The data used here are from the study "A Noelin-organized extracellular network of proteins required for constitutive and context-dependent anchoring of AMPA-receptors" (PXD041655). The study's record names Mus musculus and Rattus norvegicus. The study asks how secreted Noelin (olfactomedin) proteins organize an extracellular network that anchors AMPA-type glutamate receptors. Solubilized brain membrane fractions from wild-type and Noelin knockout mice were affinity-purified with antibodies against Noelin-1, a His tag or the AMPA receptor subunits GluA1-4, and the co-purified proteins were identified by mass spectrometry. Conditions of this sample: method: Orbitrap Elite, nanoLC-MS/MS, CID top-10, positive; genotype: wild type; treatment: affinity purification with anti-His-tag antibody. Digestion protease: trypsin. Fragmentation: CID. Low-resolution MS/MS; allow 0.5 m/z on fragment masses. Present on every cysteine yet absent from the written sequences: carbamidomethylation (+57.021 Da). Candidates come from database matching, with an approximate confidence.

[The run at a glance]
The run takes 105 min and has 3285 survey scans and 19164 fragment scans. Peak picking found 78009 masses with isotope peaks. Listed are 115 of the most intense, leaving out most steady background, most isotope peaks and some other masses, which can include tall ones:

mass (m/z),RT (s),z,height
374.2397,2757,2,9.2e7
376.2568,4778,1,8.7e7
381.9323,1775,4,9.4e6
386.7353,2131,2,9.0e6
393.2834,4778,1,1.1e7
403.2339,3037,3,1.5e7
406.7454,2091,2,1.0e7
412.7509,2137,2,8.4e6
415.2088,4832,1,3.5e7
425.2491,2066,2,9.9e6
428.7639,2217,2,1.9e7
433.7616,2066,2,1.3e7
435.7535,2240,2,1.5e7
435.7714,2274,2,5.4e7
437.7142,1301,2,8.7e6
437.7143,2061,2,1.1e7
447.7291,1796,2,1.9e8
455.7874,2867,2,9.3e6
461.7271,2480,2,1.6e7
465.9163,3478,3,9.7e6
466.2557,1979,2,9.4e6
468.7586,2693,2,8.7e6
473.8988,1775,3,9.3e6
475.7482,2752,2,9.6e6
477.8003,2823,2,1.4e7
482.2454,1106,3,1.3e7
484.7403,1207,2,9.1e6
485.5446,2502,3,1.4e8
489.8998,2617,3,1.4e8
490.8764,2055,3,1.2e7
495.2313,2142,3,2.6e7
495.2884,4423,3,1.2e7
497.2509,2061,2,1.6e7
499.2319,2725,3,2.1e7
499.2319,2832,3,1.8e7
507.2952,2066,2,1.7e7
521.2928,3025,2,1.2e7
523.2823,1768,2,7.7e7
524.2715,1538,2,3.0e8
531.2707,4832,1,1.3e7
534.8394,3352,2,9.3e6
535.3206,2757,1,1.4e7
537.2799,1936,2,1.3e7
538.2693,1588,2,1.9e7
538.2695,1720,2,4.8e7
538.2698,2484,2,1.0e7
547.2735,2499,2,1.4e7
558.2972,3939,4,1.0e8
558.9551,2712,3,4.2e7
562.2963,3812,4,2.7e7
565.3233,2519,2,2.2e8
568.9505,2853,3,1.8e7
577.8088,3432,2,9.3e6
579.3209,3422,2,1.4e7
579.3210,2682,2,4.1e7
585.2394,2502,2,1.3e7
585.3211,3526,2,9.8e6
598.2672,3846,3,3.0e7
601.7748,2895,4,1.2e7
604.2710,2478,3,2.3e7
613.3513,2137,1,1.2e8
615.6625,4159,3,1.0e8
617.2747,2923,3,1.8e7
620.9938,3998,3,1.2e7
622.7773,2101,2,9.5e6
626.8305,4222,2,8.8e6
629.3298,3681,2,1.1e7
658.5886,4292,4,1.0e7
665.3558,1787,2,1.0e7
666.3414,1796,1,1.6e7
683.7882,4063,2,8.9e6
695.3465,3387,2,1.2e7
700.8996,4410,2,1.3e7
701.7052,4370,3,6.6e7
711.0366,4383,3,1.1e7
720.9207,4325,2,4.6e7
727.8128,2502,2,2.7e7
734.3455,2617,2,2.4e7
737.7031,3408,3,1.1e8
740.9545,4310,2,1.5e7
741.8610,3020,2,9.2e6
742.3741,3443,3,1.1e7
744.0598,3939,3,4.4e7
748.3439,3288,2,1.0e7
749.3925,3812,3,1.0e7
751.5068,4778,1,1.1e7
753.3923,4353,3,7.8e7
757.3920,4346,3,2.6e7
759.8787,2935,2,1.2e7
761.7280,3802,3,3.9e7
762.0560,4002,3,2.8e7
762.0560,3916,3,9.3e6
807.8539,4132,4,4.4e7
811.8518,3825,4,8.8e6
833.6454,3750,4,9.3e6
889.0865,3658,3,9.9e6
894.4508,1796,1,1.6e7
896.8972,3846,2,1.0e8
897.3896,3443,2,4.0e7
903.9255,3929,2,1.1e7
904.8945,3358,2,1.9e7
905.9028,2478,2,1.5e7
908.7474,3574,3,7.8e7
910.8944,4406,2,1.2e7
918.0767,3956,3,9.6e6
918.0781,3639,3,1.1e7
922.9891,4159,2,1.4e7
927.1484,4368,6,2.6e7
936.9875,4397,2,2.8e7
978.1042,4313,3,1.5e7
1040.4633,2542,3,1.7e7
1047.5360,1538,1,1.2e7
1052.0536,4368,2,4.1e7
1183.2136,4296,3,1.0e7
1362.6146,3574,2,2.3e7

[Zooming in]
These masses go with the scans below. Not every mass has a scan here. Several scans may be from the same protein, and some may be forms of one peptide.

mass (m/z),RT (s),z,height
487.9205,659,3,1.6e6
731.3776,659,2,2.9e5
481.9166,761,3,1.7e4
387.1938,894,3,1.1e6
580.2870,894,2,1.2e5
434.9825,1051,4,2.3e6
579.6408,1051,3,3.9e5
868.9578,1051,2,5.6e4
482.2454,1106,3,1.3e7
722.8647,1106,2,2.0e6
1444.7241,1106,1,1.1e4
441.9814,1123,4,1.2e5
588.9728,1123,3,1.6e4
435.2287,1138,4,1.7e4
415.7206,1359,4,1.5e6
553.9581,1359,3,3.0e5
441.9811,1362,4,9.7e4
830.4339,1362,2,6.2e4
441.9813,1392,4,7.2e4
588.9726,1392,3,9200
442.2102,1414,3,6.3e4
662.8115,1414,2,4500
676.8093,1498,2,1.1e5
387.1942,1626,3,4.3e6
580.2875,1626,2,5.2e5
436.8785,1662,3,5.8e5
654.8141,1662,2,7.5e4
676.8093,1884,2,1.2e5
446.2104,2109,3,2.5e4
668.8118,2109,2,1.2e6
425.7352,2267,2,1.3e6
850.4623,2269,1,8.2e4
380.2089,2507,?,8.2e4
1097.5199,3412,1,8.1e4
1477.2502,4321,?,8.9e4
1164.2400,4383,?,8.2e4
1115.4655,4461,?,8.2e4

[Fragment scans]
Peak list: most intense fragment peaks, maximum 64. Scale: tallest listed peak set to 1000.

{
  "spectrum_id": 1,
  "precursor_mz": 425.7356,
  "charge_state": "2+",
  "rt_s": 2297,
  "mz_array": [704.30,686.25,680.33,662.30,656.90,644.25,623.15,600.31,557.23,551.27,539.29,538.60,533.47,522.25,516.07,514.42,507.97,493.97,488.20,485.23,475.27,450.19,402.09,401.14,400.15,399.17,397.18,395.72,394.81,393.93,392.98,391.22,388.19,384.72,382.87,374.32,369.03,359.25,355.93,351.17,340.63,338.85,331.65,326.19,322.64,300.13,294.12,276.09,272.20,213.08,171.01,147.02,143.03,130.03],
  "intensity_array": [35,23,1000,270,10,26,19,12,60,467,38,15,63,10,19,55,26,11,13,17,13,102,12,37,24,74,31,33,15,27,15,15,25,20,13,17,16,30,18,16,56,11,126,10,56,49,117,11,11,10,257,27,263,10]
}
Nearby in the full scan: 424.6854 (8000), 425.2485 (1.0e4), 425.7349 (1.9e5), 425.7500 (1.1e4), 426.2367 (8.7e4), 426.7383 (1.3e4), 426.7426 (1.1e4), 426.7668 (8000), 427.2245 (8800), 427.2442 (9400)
Fragment annotation: 147.02 [y1 +K] | 294.12 [y2 +F] | 450.19 [y3 +K(+27.99)] | 551.27 [y4 +T] | 680.33 [y5 +E] | 340.63 [y5^2+] | 397.18 [y6^2+ +L] | 171.01 [b2 +GL] | 300.13 [b3 +E] | 401.14 [b4 +T] | 557.23 [b5 +K(+27.99)] | 704.30 [b6 +F] | 662.30 [y5-18] | 331.65 [y5-18^2+] | 539.29 [b5-18] | 686.25 [b6-18] | 143.03 [a2] | 402.09 [b4 isotope]
Hits: {"GLETK(+27.99)FK": "85%"}
From: Noelin (Olfm1, O88998)

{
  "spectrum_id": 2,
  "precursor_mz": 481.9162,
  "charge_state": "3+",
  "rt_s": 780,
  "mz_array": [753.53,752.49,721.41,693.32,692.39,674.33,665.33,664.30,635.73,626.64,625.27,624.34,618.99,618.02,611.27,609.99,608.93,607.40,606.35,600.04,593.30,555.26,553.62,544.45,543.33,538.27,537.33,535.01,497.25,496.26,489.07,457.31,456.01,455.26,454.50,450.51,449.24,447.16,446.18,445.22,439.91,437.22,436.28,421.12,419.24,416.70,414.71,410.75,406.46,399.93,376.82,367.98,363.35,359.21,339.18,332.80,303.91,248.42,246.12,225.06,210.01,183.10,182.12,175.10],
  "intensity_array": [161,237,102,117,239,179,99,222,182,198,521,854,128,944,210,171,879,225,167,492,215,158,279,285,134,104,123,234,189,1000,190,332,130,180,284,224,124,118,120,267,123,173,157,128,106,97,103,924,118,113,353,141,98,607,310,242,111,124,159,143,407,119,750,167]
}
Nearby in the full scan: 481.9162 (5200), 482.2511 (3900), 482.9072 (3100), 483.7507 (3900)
Fragment annotation: nothing assigned
Hits: no peptide assigned

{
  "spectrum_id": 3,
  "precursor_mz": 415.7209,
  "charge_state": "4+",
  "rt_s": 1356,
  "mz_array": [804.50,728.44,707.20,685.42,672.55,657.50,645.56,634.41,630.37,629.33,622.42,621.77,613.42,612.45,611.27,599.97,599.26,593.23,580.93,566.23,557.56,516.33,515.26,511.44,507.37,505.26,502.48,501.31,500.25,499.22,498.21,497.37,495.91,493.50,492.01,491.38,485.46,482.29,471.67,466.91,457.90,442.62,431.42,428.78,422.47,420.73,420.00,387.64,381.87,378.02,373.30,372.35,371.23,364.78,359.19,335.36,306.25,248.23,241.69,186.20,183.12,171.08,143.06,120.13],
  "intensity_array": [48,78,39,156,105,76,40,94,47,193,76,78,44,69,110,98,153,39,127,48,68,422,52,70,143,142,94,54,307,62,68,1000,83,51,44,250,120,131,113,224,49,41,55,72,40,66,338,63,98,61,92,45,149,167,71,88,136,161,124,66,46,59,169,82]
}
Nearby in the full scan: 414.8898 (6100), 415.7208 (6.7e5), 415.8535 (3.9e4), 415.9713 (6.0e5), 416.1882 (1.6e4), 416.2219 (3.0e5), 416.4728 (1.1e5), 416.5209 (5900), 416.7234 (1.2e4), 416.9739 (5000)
Fragment annotation: 371.23 [y3 +SHK] | 500.25 [y4 +E] | 629.33 [y5 +E] | 728.44 [y6 +V] | 364.78 [y6^2+] | 428.78 [y7^2+ +Q] | 566.23 [y9^2+ +FK] | 497.37 [y12^3+ +ETK] | 171.08 [b2 +GL] | 804.50 [b7] | 466.91 [b8^2+ +Q] | 516.33 [b9^2+ +V] | 580.93 [b10^2+ +E] | 645.56 [b11^2+ +E] | 482.29 [y4-18] | 611.27 [y5-18] | 507.37 [b9-18^2+] | 143.06 [a2 or y2^2+] | 120.13 [immonium F] | 372.35 [y3 isotope] | 501.31 [y4 isotope]
Hits: {"GLETKFKQVEESHK": "99%"}
From: Noelin (Olfm1, O88998)

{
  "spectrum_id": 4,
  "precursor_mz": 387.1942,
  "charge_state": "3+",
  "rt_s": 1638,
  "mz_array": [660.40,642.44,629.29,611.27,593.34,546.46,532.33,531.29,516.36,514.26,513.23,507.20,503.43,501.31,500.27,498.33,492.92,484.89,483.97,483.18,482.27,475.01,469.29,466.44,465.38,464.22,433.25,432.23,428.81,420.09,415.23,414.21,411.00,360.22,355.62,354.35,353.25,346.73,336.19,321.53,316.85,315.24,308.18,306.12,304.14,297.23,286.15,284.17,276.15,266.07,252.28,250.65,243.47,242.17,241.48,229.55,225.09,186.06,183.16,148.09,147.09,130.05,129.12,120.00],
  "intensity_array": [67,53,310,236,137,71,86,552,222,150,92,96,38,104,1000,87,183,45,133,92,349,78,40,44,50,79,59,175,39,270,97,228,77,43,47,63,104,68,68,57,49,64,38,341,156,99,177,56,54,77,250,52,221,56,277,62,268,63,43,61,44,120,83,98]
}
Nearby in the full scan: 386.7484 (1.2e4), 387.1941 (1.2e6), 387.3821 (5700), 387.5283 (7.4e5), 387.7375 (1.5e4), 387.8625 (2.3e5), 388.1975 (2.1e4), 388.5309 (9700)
Against scan 3, the neutral mass is about 500.29 Da lighter. The peaks in common include scan 3's y4, y5 and y7^2+. Shifted by that mass: that scan's b7 to 304.14 (b2 here).
Fragment annotation: 147.09 [y1 +K] | 284.17 [y2 +H] | 500.27 [y4 +ES] | 250.65 [y4^2+] | 629.29 [y5 +E] | 315.24 [y5^2+] | 428.81 [y7^2+ +QV] | 492.92 [y8^2+ +K] | 304.14 [b2 +(+27.99)-FK] | 432.23 [b3 +Q] | 531.29 [b4 +V] | 660.40 [b5 +E] | 507.20 [b8^2+ +ESH] | 129.12 [y1-18] | 130.05 [y1-17] | 611.27 [y5-18] | 306.12 [y5-18^2+] | 414.21 [b3-18] | 498.33 [b8-18^2+] | 148.09 [a1] | 276.15 [a2] | 286.15 [b2-18 or y7^3+] | 120.00 [immonium F] | 433.25 [b3 isotope] | 501.31 [y4 isotope] | 532.33 [b4 isotope]
Hits: {"(+27.99)-FKQVEESHK": "90%"}
From: Noelin (Olfm1, O88998)

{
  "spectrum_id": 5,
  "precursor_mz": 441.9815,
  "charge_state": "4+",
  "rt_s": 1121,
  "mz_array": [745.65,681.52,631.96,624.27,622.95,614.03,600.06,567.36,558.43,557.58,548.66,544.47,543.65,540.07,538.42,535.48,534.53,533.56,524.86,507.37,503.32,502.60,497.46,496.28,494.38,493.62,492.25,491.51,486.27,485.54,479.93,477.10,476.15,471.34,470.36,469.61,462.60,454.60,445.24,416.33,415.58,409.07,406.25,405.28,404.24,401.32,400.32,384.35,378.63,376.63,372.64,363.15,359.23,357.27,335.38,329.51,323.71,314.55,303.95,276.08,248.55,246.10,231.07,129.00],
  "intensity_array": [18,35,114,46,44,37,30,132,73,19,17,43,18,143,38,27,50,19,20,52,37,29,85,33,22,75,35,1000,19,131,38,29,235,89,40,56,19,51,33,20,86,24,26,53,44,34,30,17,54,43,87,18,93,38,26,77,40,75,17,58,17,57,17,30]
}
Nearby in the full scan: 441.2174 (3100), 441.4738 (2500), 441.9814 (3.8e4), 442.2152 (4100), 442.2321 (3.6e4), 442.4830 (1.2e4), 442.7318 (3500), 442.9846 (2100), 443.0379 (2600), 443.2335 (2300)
Fragment annotation: 246.10 [y2 +AR] | 359.23 [y3 +L] | 496.28 [y4 +H] | 624.27 [y5 +Q] | 445.24 [y7^2+ +HK] | 567.36 [y9^2+ +ES(+27.99)] | 631.96 [y10^2+ +E] | 497.46 [y12^3+ +QV] | 540.07 [y13^3+ +K] | 276.08 [b2 +FK] | 404.24 [b3 +Q] | 503.32 [b4 +V] | 491.51 [y12-18^3+]
Hits: {"FKQVEES(+27.99)HKQHLAR": "90%"}
From: Noelin (Olfm1, O88998)

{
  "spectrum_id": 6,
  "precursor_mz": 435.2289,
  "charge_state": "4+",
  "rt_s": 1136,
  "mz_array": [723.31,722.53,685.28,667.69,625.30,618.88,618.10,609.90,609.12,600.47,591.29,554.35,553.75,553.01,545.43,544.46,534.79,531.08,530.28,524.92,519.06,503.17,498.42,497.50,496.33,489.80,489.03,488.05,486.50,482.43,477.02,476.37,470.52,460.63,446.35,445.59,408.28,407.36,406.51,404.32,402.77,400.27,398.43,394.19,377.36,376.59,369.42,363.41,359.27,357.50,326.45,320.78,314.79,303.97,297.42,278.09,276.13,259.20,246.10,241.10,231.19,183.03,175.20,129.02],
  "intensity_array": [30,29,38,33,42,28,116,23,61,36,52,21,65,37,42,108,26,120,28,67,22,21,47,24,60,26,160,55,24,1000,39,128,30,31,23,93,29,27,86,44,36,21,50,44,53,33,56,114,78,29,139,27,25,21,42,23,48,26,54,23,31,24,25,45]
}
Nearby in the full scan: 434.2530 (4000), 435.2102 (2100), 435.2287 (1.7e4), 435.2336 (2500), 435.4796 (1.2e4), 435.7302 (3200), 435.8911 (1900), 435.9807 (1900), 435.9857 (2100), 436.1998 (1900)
Relative to scan 5, the neutral mass is about 27.01 Da lighter. The peaks in common include scan 5's b2, b3, y2, y3 and y4. Moved by the same mass, divided by the ion's charge: scan 5's y10^2+ to 618.10, y13^3+ to 531.08.
Fragment annotation: 175.20 [y1 +R] | 246.10 [y2 +A] | 359.27 [y3 +L] | 496.33 [y4 +H] | 625.30 [y5 +Q(+0.98)] | 618.10 [y10^2+] | 531.08 [y13^3+ +KQV] | 276.13 [b2 +FK] | 404.32 [b3 +Q] | 482.43 [y12-18^3+] | 445.59 [y7^2+ or y11^3+] | 497.50 [y4 isotope]
Hits: {"FKQVEESHKQ(+0.98)HLAR": "95%"}
From: Noelin (Olfm1, O88998)

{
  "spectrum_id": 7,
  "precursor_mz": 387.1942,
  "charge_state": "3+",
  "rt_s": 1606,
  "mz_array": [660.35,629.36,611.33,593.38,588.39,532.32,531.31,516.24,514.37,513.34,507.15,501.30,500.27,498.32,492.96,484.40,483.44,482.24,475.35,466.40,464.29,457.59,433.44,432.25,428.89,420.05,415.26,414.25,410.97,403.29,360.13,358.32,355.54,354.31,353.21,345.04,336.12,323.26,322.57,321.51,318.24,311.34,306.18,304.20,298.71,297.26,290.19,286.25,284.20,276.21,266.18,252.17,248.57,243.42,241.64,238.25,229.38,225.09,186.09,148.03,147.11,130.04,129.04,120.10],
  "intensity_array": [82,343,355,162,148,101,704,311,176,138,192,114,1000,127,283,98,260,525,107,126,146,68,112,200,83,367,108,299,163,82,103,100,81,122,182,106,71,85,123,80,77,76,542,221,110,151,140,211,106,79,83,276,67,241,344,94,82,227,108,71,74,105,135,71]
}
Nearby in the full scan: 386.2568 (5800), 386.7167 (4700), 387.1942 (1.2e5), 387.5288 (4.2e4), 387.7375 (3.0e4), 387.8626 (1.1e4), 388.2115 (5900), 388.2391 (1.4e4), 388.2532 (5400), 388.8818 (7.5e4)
The same precursor as scan 4. The peaks in common include scan 4's b4, b5, y1, y2, y4, y5, y7^2+ and y8^2+.
Fragment annotation: 147.11 [y1 +K] | 284.20 [y2 +H] | 500.27 [y4 +ES] | 629.36 [y5 +E] | 428.89 [y7^2+ +QV] | 492.96 [y8^2+ +K] | 304.20 [b2 +(+27.99)-FK] | 432.25 [b3 +Q] | 531.31 [b4 +V] | 660.35 [b5 +E] | 353.21 [y3-18] | 414.25 [b3-18] | 513.34 [b4-18] | 276.21 [a2] | 266.18 [b4^2+ or y2-18] | 120.10 [immonium F] | 501.30 [y4 isotope] | 532.32 [b4 isotope]
Hits: {"(+27.99)-FKQVEESHK": "85%"}
From: Noelin (Olfm1, O88998)

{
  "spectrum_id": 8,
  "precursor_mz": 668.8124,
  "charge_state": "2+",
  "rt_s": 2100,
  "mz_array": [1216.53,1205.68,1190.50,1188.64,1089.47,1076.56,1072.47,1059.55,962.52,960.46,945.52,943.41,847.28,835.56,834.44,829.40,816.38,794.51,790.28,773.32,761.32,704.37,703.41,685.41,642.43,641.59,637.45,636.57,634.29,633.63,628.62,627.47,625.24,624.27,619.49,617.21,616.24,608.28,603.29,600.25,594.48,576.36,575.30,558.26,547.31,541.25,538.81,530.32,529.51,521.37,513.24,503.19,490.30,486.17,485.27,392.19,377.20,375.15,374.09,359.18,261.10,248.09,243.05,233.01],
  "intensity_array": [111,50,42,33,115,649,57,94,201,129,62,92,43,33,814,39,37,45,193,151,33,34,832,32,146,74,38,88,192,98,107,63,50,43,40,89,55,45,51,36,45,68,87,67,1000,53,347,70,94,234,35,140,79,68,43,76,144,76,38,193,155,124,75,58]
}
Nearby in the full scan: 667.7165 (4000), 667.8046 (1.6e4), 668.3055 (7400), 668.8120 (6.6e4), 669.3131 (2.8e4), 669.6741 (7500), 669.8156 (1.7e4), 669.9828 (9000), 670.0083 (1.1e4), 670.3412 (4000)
Fragment annotation: 248.09 [y2 +TK] | 377.20 [y3 +E] | 490.30 [y4 +L] | 547.31 [y5 +G] | 703.41 [y6 +K(+27.99)] | 834.44 [y7 +M] | 962.52 [y8 +Q] | 1076.56 [y9 +N] | 538.81 [y9^2+] | 1205.68 [y10 +E] | 603.29 [y10^2+] | 261.10 [b2 +ME] | 375.15 [b3 +N] | 503.19 [b4 +Q] | 634.29 [b5 +M] | 790.28 [b6 +K(+27.99)] | 847.28 [b7 +G] | 960.46 [b8 +L] | 1089.47 [b9 +E] | 1190.50 [b10 +T] | 359.18 [y3-18] | 685.41 [y6-18] | 816.38 [y7-18] | 945.52 [y8-17] | 1059.55 [y9-17] | 1188.64 [y10-17] | 243.05 [b2-18] | 485.27 [b4-18] | 486.17 [b4-17] | 616.24 [b5-18] | 617.21 [b5-17] | 773.32 [b6-17] | 829.40 [b7-18] | 943.41 [b8-17] | 1072.47 [b9-17] | 233.01 [a2] | 704.37 [y6 isotope] | 835.56 [y7 isotope]
Hits: {"MENQMK(+27.99)GLETK": "90%"}
From: Noelin (Olfm1, O88998)

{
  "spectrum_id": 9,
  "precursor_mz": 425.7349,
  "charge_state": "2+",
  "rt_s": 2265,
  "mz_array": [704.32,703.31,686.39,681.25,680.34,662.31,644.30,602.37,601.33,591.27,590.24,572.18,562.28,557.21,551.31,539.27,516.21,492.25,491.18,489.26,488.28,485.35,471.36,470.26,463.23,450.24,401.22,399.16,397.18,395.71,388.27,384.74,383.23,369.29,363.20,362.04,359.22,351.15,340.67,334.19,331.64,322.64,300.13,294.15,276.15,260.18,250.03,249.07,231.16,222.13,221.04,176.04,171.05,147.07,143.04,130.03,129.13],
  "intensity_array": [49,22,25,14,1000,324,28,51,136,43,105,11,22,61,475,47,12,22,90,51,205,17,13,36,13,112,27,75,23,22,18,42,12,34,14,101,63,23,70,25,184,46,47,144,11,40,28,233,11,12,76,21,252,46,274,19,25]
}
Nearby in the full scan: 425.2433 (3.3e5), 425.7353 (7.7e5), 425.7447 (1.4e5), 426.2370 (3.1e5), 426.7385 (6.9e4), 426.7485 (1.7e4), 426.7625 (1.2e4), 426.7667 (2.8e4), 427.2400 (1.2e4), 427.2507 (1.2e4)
Same precursor as scan 1. Shared peaks include that scan's b6, y1, y2, y3, y4, y5, y5^2+ and y6^2+.
Fragment annotation: 147.07 [y1 +K] | 294.15 [y2 +F] | 450.24 [y3 +K(+27.99)] | 551.31 [y4 +T] | 680.34 [y5 +E] | 340.67 [y5^2+] | 397.18 [y6^2+ +L] | 171.05 [b2 +GL] | 300.13 [b3 +E] | 401.22 [b4 +T] | 557.21 [b5 +K(+27.99)] | 704.32 [b6 +F] | 129.13 [y1-18] | 662.31 [y5-18] | 331.64 [y5-18^2+] | 539.27 [b5-18] | 686.39 [b6-18] | 143.04 [a2] | 681.25 [y5 isotope]
Hits: {"GLETK(+27.99)FK": "90%"}
From: Noelin (Olfm1, O88998)

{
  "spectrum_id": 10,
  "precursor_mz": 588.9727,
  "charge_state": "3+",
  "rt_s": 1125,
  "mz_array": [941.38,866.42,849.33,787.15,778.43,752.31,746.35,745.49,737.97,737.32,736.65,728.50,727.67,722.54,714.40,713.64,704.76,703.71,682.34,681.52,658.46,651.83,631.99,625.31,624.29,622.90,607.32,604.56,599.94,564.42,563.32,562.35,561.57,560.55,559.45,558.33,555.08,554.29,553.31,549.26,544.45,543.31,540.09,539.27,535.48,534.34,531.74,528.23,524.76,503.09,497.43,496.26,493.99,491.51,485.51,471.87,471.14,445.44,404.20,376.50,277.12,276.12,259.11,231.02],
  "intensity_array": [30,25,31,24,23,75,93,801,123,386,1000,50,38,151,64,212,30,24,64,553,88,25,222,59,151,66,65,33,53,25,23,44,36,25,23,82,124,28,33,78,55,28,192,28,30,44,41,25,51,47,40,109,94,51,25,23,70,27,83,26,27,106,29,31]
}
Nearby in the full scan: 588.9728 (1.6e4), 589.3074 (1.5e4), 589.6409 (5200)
The same neutral mass as scan 5, at another charge and at about the same time. Recurring here: scan 5's b2, b3, y4, y5, y10^2+ and y13^3+.
Fragment annotation: 496.26 [y4] | 624.29 [y5 +Q] | 752.31 [y6 +K] | 631.99 [y10^2+] | 681.52 [y11^2+ +V] | 745.49 [y12^2+ +Q] | 540.09 [y13^3+ +K] | 276.12 [b2 +FK] | 404.20 [b3 +Q] | 607.32 [y5-17] | 558.33 [y9-18^2+] | 259.11 [b2-17] | 497.43 [y4 isotope] | 625.31 [y5 isotope]
Hits: {"FKQVEES(+27.99)HKQHLAR": "55%"}
From: Noelin (Olfm1, O88998), if the peptide is right

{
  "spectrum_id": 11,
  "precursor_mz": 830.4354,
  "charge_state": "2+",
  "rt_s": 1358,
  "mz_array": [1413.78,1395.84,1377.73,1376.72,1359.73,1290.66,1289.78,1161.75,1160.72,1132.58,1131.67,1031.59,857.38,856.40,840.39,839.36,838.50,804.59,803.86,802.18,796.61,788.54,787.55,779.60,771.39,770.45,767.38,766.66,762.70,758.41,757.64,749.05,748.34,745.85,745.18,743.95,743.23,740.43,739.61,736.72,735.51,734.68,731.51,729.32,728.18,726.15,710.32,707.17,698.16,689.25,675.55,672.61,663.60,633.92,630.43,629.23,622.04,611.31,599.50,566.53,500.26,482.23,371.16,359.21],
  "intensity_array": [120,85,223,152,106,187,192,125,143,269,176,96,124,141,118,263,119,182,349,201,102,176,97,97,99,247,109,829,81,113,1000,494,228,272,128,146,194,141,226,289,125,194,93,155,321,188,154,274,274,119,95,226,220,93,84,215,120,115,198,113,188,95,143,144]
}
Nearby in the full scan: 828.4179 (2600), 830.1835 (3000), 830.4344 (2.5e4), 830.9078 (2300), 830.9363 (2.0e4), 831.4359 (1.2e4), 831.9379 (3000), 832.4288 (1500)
Same neutral mass as scan 3, at another charge and at about the same time. Recurring here: scan 3's b7, y3, y4, y5, y6 and y9^2+.
Fragment annotation: 371.16 [y3 +SHK] | 500.26 [y4 +E] | 629.23 [y5 +E] | 728.18 [y6 +V] | 856.40 [y7 +Q] | 1131.67 [y9 +FK] | 566.53 [y9^2+] | 802.18 [y13^2+] | 804.59 [b7] | 1031.59 [b9 +QV] | 1160.72 [b10 +E] | 1289.78 [b11 +E] | 1376.72 [b12 +S] | 757.64 [b13^2+ +H] | 482.23 [y4-18] | 611.31 [y5-18] | 710.32 [y6-18] | 839.36 [y7-17] | 1359.73 [b12-17] | 729.32 [y6 isotope] | 840.39 [y7-17 isotope] | 1161.75 [b10 isotope] | 1290.66 [b11 isotope]
Hits: {"GLETKFKQVEESHK": "99%"}
From: Noelin (Olfm1, O88998)

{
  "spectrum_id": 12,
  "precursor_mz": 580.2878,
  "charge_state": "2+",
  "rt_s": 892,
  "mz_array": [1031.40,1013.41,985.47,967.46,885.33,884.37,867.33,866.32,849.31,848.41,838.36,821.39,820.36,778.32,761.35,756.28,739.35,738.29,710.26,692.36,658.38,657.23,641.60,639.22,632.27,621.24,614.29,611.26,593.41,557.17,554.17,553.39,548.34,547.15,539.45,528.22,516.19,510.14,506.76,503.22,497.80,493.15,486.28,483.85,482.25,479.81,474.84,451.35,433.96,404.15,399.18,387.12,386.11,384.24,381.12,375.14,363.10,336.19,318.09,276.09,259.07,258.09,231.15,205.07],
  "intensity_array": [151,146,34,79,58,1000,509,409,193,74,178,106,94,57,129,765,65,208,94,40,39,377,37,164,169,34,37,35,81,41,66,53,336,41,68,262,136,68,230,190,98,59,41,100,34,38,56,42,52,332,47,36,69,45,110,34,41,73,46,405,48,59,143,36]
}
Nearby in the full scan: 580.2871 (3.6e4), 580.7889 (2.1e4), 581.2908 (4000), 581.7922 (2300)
Fragment annotation: nothing assigned
Hits: unassigned

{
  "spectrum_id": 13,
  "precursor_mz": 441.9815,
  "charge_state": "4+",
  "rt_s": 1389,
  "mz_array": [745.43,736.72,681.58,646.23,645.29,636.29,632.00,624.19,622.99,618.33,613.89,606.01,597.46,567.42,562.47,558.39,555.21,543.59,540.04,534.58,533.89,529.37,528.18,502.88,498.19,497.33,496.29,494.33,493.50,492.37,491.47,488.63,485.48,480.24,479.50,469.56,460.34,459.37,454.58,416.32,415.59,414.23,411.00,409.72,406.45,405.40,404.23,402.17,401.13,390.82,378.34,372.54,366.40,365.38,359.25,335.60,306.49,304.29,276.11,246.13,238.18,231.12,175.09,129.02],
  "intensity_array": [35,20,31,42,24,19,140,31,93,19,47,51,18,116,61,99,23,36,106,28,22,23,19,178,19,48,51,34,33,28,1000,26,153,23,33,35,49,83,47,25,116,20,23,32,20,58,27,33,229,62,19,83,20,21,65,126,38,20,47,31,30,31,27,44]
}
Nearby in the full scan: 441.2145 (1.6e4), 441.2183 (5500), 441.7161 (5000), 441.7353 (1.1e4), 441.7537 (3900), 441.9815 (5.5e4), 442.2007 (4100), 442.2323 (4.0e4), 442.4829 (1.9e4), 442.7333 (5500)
The same precursor as scan 5, but 4 min later. A modification may sit on another residue here, which would move the fragments between the two sites. Recurring here: that scan's b2, b3, y2, y3, y4, y9^2+, y10^2+ and y13^3+.
Fragment annotation: 175.09 [y1 +R] | 246.13 [y2 +A] | 359.25 [y3 +L] | 496.29 [y4 +H] | 459.37 [y7^2+ +HK(+27.99)Q] | 502.88 [y8^2+ +S] | 335.60 [y8^3+] | 567.42 [y9^2+ +E] | 632.00 [y10^2+ +E] | 745.43 [y12^2+ +QV] | 540.04 [y13^3+ +K] | 276.11 [b2 +FK] | 404.23 [b3 +Q] | 558.39 [y9-18^2+] | 622.99 [y10-18^2+] | 491.47 [y12-18^3+] | 415.59 [b7-18^2+ or y10-18^3+]
Hits: {"FKQVEESHK(+27.99)QHLAR": "85%", "FKQVEES(+27.99)HKQHLAR": "5%"}
These differ only in where the modification sits.
From: Noelin (Olfm1, O88998)

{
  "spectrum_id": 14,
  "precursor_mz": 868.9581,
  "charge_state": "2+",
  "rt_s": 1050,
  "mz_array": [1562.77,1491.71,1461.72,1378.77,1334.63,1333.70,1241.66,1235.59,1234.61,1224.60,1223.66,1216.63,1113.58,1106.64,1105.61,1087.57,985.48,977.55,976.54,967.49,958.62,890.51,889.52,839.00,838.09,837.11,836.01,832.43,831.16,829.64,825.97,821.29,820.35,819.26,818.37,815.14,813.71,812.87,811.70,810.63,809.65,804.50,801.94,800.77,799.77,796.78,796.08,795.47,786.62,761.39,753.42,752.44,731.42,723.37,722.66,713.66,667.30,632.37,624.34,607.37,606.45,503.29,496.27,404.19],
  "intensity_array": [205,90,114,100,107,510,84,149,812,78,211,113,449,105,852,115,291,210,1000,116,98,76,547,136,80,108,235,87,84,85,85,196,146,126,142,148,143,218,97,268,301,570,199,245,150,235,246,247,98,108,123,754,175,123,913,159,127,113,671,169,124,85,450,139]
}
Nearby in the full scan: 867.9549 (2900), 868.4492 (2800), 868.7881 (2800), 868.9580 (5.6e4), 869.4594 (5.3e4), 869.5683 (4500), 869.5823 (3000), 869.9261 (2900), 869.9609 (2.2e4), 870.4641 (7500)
Relative to scan 5, this peptide measures about 28.00 Da lighter. The peaks in common include that scan's b3, b4, y4 and y5.
Fragment annotation: 496.27 [y4] | 624.34 [y5 +Q] | 752.44 [y6 +K] | 889.52 [y7 +H] | 976.54 [y8 +S] | 1105.61 [y9 +E] | 1234.61 [y10 +E] | 1333.70 [y11 +V] | 667.30 [y11^2+] | 1461.72 [y12 +Q] | 731.42 [y12^2+] | 795.47 [y13^2+ +K] | 404.19 [b3 +FKQ] | 503.29 [b4 +V] | 632.37 [b5 +E] | 761.39 [b6 +E] | 985.48 [b8 +SH] | 1113.58 [b9 +K] | 1241.66 [b10 +Q] | 1378.77 [b11 +H] | 1491.71 [b12 +L] | 1562.77 [b13 +A] | 607.37 [y5-17] | 1087.57 [y9-18] | 1216.63 [y10-18] | 967.49 [b8-18] | 1223.66 [b10-18] | 753.42 [y6 isotope] | 890.51 [y7 isotope] | 977.55 [y8 isotope] | 1106.64 [y9 isotope] | 1235.59 [y10 isotope] | 1334.63 [y11 isotope]
Hits: {"FKQVEESHKQHLAR": "99%"}
From: Noelin (Olfm1, O88998)

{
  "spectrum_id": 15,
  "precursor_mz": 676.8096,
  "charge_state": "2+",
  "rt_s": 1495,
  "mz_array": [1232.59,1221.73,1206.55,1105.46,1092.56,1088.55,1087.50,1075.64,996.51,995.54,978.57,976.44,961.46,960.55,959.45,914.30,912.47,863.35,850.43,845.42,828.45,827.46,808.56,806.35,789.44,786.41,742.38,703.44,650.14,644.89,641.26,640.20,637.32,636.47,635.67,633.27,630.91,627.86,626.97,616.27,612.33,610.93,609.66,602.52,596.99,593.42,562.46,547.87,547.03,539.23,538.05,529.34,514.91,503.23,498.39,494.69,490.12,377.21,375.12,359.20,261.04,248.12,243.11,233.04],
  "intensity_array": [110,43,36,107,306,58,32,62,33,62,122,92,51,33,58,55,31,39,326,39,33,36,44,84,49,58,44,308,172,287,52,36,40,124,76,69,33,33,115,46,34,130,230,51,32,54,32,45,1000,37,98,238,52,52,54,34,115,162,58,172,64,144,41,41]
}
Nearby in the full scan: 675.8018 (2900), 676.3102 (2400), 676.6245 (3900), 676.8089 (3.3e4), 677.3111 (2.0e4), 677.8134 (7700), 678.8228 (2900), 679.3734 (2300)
Against scan 8, the neutral mass is about 15.99 Da heavier. Shared peaks include scan 8's b2, b3, b4, y2, y3 and y6. Shifted by that mass: that scan's b5 to 650.14, b6 to 806.35, b7 to 863.35, b8 to 976.44, b9 to 1105.46.
Fragment annotation: 248.12 [y2 +TK] | 377.21 [y3 +E] | 703.44 [y6 +K(+27.99)GL] | 850.43 [y7 +M(+15.99)] | 978.57 [y8 +Q] | 1092.56 [y9 +N] | 547.03 [y9^2+] | 261.04 [b2 +ME] | 375.12 [b3 +N] | 503.23 [b4 +Q] | 650.14 [b5 +M(+15.99)] | 806.35 [b6 +K(+27.99)] | 863.35 [b7 +G] | 976.44 [b8 +L] | 1105.46 [b9 +E] | 1206.55 [b10 +T] | 359.20 [y3-18] | 529.34 [y5-18] | 961.46 [y8-17] | 243.11 [b2-18] | 633.27 [b5-17] | 845.42 [b7-18] | 959.45 [b8-17] | 1087.50 [b9-18] | 233.04 [a2] | 490.12 [y4 or y8^2+]
Hits: {"MENQM(+15.99)K(+27.99)GLETK": "90%"}
From: Noelin (Olfm1, O88998)

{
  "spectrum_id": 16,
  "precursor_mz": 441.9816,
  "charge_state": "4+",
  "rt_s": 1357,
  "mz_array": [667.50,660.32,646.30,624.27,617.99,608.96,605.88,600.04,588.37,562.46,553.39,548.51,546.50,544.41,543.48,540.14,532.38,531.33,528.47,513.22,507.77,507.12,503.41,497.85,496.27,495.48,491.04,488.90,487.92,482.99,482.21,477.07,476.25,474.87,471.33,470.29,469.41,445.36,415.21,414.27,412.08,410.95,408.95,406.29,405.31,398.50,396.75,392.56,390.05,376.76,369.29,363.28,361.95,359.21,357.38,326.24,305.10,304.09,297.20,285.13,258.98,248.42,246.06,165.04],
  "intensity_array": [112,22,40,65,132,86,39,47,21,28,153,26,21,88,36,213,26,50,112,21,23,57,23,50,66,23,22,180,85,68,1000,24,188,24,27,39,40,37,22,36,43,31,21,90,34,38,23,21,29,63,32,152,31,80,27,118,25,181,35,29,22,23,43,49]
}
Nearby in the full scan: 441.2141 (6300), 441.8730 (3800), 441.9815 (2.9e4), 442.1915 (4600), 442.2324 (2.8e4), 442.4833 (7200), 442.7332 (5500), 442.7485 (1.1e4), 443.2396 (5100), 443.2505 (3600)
Fragment annotation: 246.06 [y2 +AR] | 359.21 [y3 +L] | 496.27 [y4 +H] | 624.27 [y5 +Q] | 488.90 [y8^2+ +SHK] | 326.24 [y8^3+] | 553.39 [y9^2+ +E] | 617.99 [y10^2+ +E] | 667.50 [y11^2+ +V] | 487.92 [y12^3+ +Q] | 304.09 [b2 +(+27.99)-FK] | 531.33 [b4 +QV] | 660.32 [b5 +E] | 544.41 [y9-18^2+] | 608.96 [y10-18^2+] | 482.21 [y12-18^3+] | 513.22 [b4-18]
Hits: {"(+27.99)-FKQVEESHKQHLAR": "45%", "FK(+27.99)QVEESHKQHLAR": "35%"}
These differ only in where the modification sits.
From: Noelin (Olfm1, O88998)

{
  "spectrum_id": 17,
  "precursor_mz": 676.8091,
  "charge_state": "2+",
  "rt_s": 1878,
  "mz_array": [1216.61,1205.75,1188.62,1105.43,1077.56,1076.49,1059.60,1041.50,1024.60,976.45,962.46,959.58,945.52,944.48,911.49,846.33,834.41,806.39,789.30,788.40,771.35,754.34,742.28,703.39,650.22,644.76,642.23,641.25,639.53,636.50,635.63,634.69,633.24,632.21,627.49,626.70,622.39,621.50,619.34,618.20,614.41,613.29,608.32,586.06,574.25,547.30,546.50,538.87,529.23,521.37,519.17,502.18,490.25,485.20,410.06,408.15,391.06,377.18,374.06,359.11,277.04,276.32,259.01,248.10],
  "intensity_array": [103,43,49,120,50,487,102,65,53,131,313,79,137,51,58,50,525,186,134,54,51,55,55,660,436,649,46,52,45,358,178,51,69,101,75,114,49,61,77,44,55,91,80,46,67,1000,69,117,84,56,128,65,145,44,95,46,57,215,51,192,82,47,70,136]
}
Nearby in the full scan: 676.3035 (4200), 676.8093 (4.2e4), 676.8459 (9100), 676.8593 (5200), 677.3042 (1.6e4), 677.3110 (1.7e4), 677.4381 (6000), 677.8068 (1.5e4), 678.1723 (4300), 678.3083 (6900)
Same precursor as scan 15, but 6 min later. A modification may sit on another residue here, which would move the fragments between the two sites. Shared peaks include that scan's b5, b6, b8, b9, y2, y3 and y6.
Fragment annotation: 248.10 [y2 +TK] | 377.18 [y3 +E] | 490.25 [y4 +L] | 547.30 [y5 +G] | 703.39 [y6 +K(+27.99)] | 834.41 [y7 +M] | 962.46 [y8 +Q] | 1076.49 [y9 +N] | 538.87 [y9^2+] | 277.04 [b2 +M(+15.99)E] | 391.06 [b3 +N] | 519.17 [b4 +Q] | 650.22 [b5 +M] | 806.39 [b6 +K(+27.99)] | 976.45 [b8 +GL] | 1105.43 [b9 +E] | 359.11 [y3-18] | 529.23 [y5-18] | 944.48 [y8-18] | 945.52 [y8-17] | 259.01 [b2-18] | 374.06 [b3-17] | 502.18 [b4-17] | 632.21 [b5-18] | 788.40 [b6-18] | 789.30 [b6-17] | 846.33 [b7-17] | 1077.56 [y9 isotope]
Hits: {"M(+15.99)ENQMK(+27.99)GLETK": "90%"}
From: Noelin (Olfm1, O88998)

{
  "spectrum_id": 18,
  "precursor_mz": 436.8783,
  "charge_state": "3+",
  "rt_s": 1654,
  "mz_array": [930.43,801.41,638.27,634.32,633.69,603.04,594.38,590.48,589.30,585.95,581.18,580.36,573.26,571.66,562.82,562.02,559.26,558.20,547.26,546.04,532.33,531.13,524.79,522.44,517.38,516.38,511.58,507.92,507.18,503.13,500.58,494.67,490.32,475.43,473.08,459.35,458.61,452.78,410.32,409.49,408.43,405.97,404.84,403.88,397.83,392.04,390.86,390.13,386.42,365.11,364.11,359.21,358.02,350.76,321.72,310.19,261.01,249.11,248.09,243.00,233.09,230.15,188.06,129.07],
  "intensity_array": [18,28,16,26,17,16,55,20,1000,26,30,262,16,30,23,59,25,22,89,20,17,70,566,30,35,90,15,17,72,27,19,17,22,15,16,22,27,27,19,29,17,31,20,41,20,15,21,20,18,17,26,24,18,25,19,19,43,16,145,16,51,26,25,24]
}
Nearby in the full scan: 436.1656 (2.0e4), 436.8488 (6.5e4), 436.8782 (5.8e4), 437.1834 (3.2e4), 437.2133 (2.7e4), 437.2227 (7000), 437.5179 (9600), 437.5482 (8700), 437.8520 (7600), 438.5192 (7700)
Compared with scan 8, the neutral mass is about 28.00 Da lighter. The peaks in common include that scan's b2, b4, b5, y2, y4 and y5. Shifted by that mass, divided by the ion's charge: that scan's y9^2+ to 524.79, y10^2+ to 589.30.
Fragment annotation: 248.09 [y2 +TK] | 490.32 [y4 +LE] | 547.26 [y5 +G] | 403.88 [y7^2+ +MK] | 524.79 [y9^2+ +NQ] | 589.30 [y10^2+ +E] | 261.01 [b2 +ME] | 503.13 [b4 +NQ] | 634.32 [b5 +M] | 531.13 [b9^2+] | 129.07 [y1-18] | 230.15 [y2-18] | 359.21 [y3-18] | 516.38 [y9-17^2+] | 580.36 [y10-18^2+] | 233.09 [a2]
Hits: {"MENQMKGLETK": "99%"}
From: Noelin (Olfm1, O88998)

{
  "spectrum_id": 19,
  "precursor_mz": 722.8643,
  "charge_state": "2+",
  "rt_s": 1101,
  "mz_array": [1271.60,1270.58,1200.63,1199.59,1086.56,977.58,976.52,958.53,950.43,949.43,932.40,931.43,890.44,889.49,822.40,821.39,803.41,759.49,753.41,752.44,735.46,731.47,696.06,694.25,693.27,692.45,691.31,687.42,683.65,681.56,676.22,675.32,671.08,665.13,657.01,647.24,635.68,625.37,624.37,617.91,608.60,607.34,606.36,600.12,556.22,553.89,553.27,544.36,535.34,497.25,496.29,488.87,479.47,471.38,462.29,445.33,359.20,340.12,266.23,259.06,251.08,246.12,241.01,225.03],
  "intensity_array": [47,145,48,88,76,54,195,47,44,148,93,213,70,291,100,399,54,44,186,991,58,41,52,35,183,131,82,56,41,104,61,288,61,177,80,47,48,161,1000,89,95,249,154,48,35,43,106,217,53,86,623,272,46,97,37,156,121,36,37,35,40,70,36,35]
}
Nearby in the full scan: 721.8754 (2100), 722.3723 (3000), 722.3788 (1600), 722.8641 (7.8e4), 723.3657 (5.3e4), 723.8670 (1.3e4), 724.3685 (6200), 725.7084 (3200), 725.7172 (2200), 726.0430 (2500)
Compared with scan 14, this peptide measures about 292.19 Da lighter. The peaks in common include that scan's y4, y5, y6, y7 and y8. Shifted by that mass: that scan's b5 to 340.12 (b3 here), b8 to 693.27 (b6 here), b9 to 821.39 (b7 here), b10 to 949.43 (b8 here), b11 to 1086.56 (b9 here).
Fragment annotation: 246.12 [y2 +AR] | 359.20 [y3 +L] | 496.29 [y4 +H] | 624.37 [y5 +Q] | 752.44 [y6 +K] | 889.49 [y7 +H] | 445.33 [y7^2+] | 976.52 [y8 +S] | 488.87 [y8^2+] | 553.27 [y9^2+ +E] | 617.91 [y10^2+ +E] | 340.12 [b3 +(-17.03)-QVE] | 556.22 [b5 +ES] | 693.27 [b6 +H] | 821.39 [b7 +K] | 949.43 [b8 +Q] | 1086.56 [b9 +H] | 1199.59 [b10 +L] | 1270.58 [b11 +A] | 606.36 [y5-18] | 607.34 [y5-17] | 735.46 [y6-17] | 958.53 [y8-18] | 675.32 [b6-18] | 803.41 [b7-18] | 931.43 [b8-18] | 497.25 [y4 isotope] | 625.37 [y5 isotope] | 694.25 [b6 isotope] | 753.41 [y6 isotope] | 822.40 [b7 isotope] | 890.44 [y7 isotope] | 950.43 [b8 isotope] | 977.58 [y8 isotope] | 1200.63 [b10 isotope] | 1271.60 [b11 isotope]
Hits: {"(-17.03)-QVEESHKQHLAR": "99%"}
From: Noelin (Olfm1, O88998)

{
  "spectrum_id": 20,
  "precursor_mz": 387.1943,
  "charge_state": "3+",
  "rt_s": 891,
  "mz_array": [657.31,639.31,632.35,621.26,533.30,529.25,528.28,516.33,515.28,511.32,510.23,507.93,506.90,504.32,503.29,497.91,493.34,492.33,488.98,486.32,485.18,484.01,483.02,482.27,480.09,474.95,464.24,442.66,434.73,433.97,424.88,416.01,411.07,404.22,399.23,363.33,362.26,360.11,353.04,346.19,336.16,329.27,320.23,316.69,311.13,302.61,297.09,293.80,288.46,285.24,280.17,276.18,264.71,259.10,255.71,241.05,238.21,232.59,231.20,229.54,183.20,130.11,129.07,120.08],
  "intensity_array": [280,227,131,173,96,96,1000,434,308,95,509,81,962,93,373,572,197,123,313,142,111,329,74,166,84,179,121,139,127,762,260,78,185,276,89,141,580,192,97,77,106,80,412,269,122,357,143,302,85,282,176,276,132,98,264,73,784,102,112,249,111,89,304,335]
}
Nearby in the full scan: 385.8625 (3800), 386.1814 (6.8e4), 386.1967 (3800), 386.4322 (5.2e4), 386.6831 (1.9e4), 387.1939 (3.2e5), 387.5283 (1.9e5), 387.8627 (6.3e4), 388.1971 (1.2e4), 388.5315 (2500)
Fragment annotation: nothing assigned
Hits: unidentified

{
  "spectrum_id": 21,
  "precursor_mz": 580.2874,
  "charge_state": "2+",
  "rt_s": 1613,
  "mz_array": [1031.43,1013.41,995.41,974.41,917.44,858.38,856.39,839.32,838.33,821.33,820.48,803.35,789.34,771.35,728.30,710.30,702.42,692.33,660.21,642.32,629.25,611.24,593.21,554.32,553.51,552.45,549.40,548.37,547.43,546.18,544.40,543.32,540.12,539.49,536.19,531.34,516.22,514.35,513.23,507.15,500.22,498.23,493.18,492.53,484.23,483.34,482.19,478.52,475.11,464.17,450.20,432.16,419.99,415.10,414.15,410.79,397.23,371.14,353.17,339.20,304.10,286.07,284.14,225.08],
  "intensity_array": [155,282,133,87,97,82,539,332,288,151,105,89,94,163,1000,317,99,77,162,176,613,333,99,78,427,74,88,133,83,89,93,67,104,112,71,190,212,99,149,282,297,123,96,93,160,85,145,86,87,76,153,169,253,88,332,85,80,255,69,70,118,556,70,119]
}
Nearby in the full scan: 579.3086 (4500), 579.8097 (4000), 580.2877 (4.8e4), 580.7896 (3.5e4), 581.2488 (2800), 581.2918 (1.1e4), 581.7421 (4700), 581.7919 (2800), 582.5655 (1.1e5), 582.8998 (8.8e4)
Same neutral mass as scan 4, in a different charge state and at about the same time. Shared peaks include that scan's b2, b3, b4, b5, y2, y4 and y5.
Fragment annotation: 284.14 [y2 +HK] | 371.14 [y3 +S] | 500.22 [y4 +E] | 629.25 [y5 +E] | 728.30 [y6 +V] | 856.39 [y7 +Q] | 304.10 [b2 +(+27.99)-FK] | 432.16 [b3 +Q] | 531.34 [b4 +V] | 660.21 [b5 +E] | 789.34 [b6 +E] | 1013.41 [b8 +SH] | 353.17 [y3-18] | 482.19 [y4-18] | 838.33 [y7-18] | 839.32 [y7-17] | 286.07 [b2-18] | 414.15 [b3-18] | 513.23 [b4-18] | 642.32 [b5-18] | 771.35 [b6-18] | 858.38 [b7-18] | 995.41 [b8-18]
Hits: {"(+27.99)-FKQVEESHK": "85%"}
From: Noelin (Olfm1, O88998)

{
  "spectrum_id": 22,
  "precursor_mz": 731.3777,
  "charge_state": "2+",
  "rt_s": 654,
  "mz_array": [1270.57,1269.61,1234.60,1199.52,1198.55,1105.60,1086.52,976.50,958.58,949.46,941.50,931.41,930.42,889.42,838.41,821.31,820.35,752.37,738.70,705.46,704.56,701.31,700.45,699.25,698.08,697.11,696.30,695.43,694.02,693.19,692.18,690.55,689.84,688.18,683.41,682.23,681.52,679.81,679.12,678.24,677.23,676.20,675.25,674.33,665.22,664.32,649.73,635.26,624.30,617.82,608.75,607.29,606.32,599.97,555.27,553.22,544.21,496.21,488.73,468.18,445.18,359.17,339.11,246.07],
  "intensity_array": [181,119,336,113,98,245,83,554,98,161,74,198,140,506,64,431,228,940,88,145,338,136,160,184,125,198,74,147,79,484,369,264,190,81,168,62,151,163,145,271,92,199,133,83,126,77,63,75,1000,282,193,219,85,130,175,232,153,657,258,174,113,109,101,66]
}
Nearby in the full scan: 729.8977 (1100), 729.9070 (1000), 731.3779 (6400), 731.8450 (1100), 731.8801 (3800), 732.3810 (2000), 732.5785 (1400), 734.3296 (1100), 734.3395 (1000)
Against scan 19, this peptide measures about 17.03 Da heavier. Shared peaks include scan 19's y5, y6, y7, y7^2+, y8, y8^2+, y9^2+ and y10^2+. Shifted by that mass: that scan's b7 to 838.41.
Fragment annotation: 246.07 [y2 +AR] | 359.17 [y3 +L] | 496.21 [y4 +H] | 624.30 [y5 +Q] | 752.37 [y6 +K] | 889.42 [y7 +H] | 445.18 [y7^2+] | 976.50 [y8 +S] | 488.73 [y8^2+] | 1105.60 [y9 +E] | 553.22 [y9^2+] | 1234.60 [y10 +E] | 617.82 [y10^2+] | 838.41 [b7] | 606.32 [y5-18] | 607.29 [y5-17] | 339.11 [b3-18] | 468.18 [b4-18] | 555.27 [b5-18] | 692.18 [b6-18] | 693.19 [b6-17] | 820.35 [b7-18] | 821.31 [b7-17] | 949.46 [b8-17] | 1086.52 [b9-17] | 1198.55 [b10-18] | 1199.52 [b10-17] | 1269.61 [b11-18] | 1270.57 [b11-17] | 635.26 [b11-18^2+] | 682.23 [a6] | 608.75 [b10^2+ or y10-18^2+] | 694.02 [b6-17 isotope]
Hits: {"QVEESHKQHLAR": "99%"}
From: Noelin (Olfm1, O88998)

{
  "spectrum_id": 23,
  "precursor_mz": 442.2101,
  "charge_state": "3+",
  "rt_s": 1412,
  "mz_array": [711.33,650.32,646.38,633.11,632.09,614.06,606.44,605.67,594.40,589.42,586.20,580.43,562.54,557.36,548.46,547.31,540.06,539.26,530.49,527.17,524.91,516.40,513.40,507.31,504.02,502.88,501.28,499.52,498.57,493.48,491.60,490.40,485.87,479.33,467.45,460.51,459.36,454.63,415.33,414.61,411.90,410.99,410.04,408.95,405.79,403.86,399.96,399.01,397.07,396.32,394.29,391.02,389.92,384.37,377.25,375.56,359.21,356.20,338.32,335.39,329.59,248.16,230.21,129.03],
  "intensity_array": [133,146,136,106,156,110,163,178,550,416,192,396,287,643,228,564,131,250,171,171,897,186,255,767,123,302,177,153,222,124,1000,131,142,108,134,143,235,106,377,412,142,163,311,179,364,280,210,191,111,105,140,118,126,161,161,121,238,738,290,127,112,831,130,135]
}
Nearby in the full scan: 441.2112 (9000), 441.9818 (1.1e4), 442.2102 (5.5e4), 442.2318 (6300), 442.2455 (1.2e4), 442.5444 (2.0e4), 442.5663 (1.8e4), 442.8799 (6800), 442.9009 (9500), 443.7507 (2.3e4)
Against scan 18, the neutral mass is about 16.00 Da heavier. The peaks in common include that scan's y2, y4, y5, y7^2+, y9^2+ and y10^2+. Shifted by that mass, divided by the ion's charge: that scan's b5 to 650.32, b9^2+ to 539.26.
Fragment annotation: 248.16 [y2 +TK] | 377.25 [y3 +E] | 490.40 [y4 +L] | 547.31 [y5 +G] | 338.32 [y6^2+ +K] | 403.86 [y7^2+ +M] | 524.91 [y9^2+ +NQ] | 589.42 [y10^2+ +E] | 650.32 [b5] | 389.92 [b6^2+ +K] | 539.26 [b9^2+ +GLE] | 359.21 [y3-18] | 548.46 [y5 isotope]
Hits: {"M(+15.99)ENQMKGLETK": "99%"}
From: Noelin (Olfm1, O88998)

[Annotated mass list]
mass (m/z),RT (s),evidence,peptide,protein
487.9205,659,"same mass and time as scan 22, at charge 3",QVEESHKQHLAR,Olfm1
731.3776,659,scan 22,QVEESHKQHLAR,Olfm1
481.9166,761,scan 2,not assigned,-
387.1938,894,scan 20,not assigned,-
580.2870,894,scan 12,not assigned,-
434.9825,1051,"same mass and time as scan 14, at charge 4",FKQVEESHKQHLAR,Olfm1
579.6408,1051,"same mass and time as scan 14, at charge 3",FKQVEESHKQHLAR,Olfm1
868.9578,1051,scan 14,FKQVEESHKQHLAR,Olfm1
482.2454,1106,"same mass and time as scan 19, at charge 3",(-17.03)-QVEESHKQHLAR,Olfm1
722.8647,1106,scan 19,(-17.03)-QVEESHKQHLAR,Olfm1
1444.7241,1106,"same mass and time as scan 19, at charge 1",(-17.03)-QVEESHKQHLAR,Olfm1
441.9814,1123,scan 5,FKQVEES(+27.99)HKQHLAR,Olfm1
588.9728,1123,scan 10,FKQVEES(+27.99)HKQHLAR (uncertain),"Olfm1, if the peptide is right"
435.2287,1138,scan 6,FKQVEESHKQ(+0.98)HLAR,Olfm1
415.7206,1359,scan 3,GLETKFKQVEESHK,Olfm1
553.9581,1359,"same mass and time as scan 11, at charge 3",GLETKFKQVEESHK,Olfm1
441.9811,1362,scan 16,(+27.99)-FKQVEESHKQHLAR (site uncertain),Olfm1
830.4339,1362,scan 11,GLETKFKQVEESHK,Olfm1
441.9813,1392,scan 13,FKQVEESHK(+27.99)QHLAR (site uncertain),Olfm1
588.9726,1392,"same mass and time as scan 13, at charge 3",FKQVEESHK(+27.99)QHLAR (site uncertain),Olfm1
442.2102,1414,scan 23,M(+15.99)ENQMKGLETK,Olfm1
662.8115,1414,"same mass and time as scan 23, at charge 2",M(+15.99)ENQMKGLETK,Olfm1
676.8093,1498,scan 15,MENQM(+15.99)K(+27.99)GLETK,Olfm1
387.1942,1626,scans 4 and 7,(+27.99)-FKQVEESHK,Olfm1
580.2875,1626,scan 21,(+27.99)-FKQVEESHK,Olfm1
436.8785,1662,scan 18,MENQMKGLETK,Olfm1
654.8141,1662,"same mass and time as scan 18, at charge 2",MENQMKGLETK,Olfm1
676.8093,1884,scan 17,M(+15.99)ENQMK(+27.99)GLETK,Olfm1
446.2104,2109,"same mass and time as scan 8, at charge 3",MENQMK(+27.99)GLETK,Olfm1
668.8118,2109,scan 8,MENQMK(+27.99)GLETK,Olfm1
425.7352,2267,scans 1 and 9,GLETK(+27.99)FK,Olfm1
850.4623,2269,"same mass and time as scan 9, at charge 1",GLETK(+27.99)FK,Olfm1
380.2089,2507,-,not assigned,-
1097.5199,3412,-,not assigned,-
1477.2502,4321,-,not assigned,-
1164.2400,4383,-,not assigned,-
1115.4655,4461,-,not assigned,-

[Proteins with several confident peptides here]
- Scans 1, 3, 4, 5, 6, 7, 8, 9, 11, 13, 14, 15, 16, 17, 18, 19, 21, 22 and 23: 6 peptides of Noelin (Olfm1, O88998). These scans cover residues 125-149 of its 485 residues. Scan 10 may belong here too.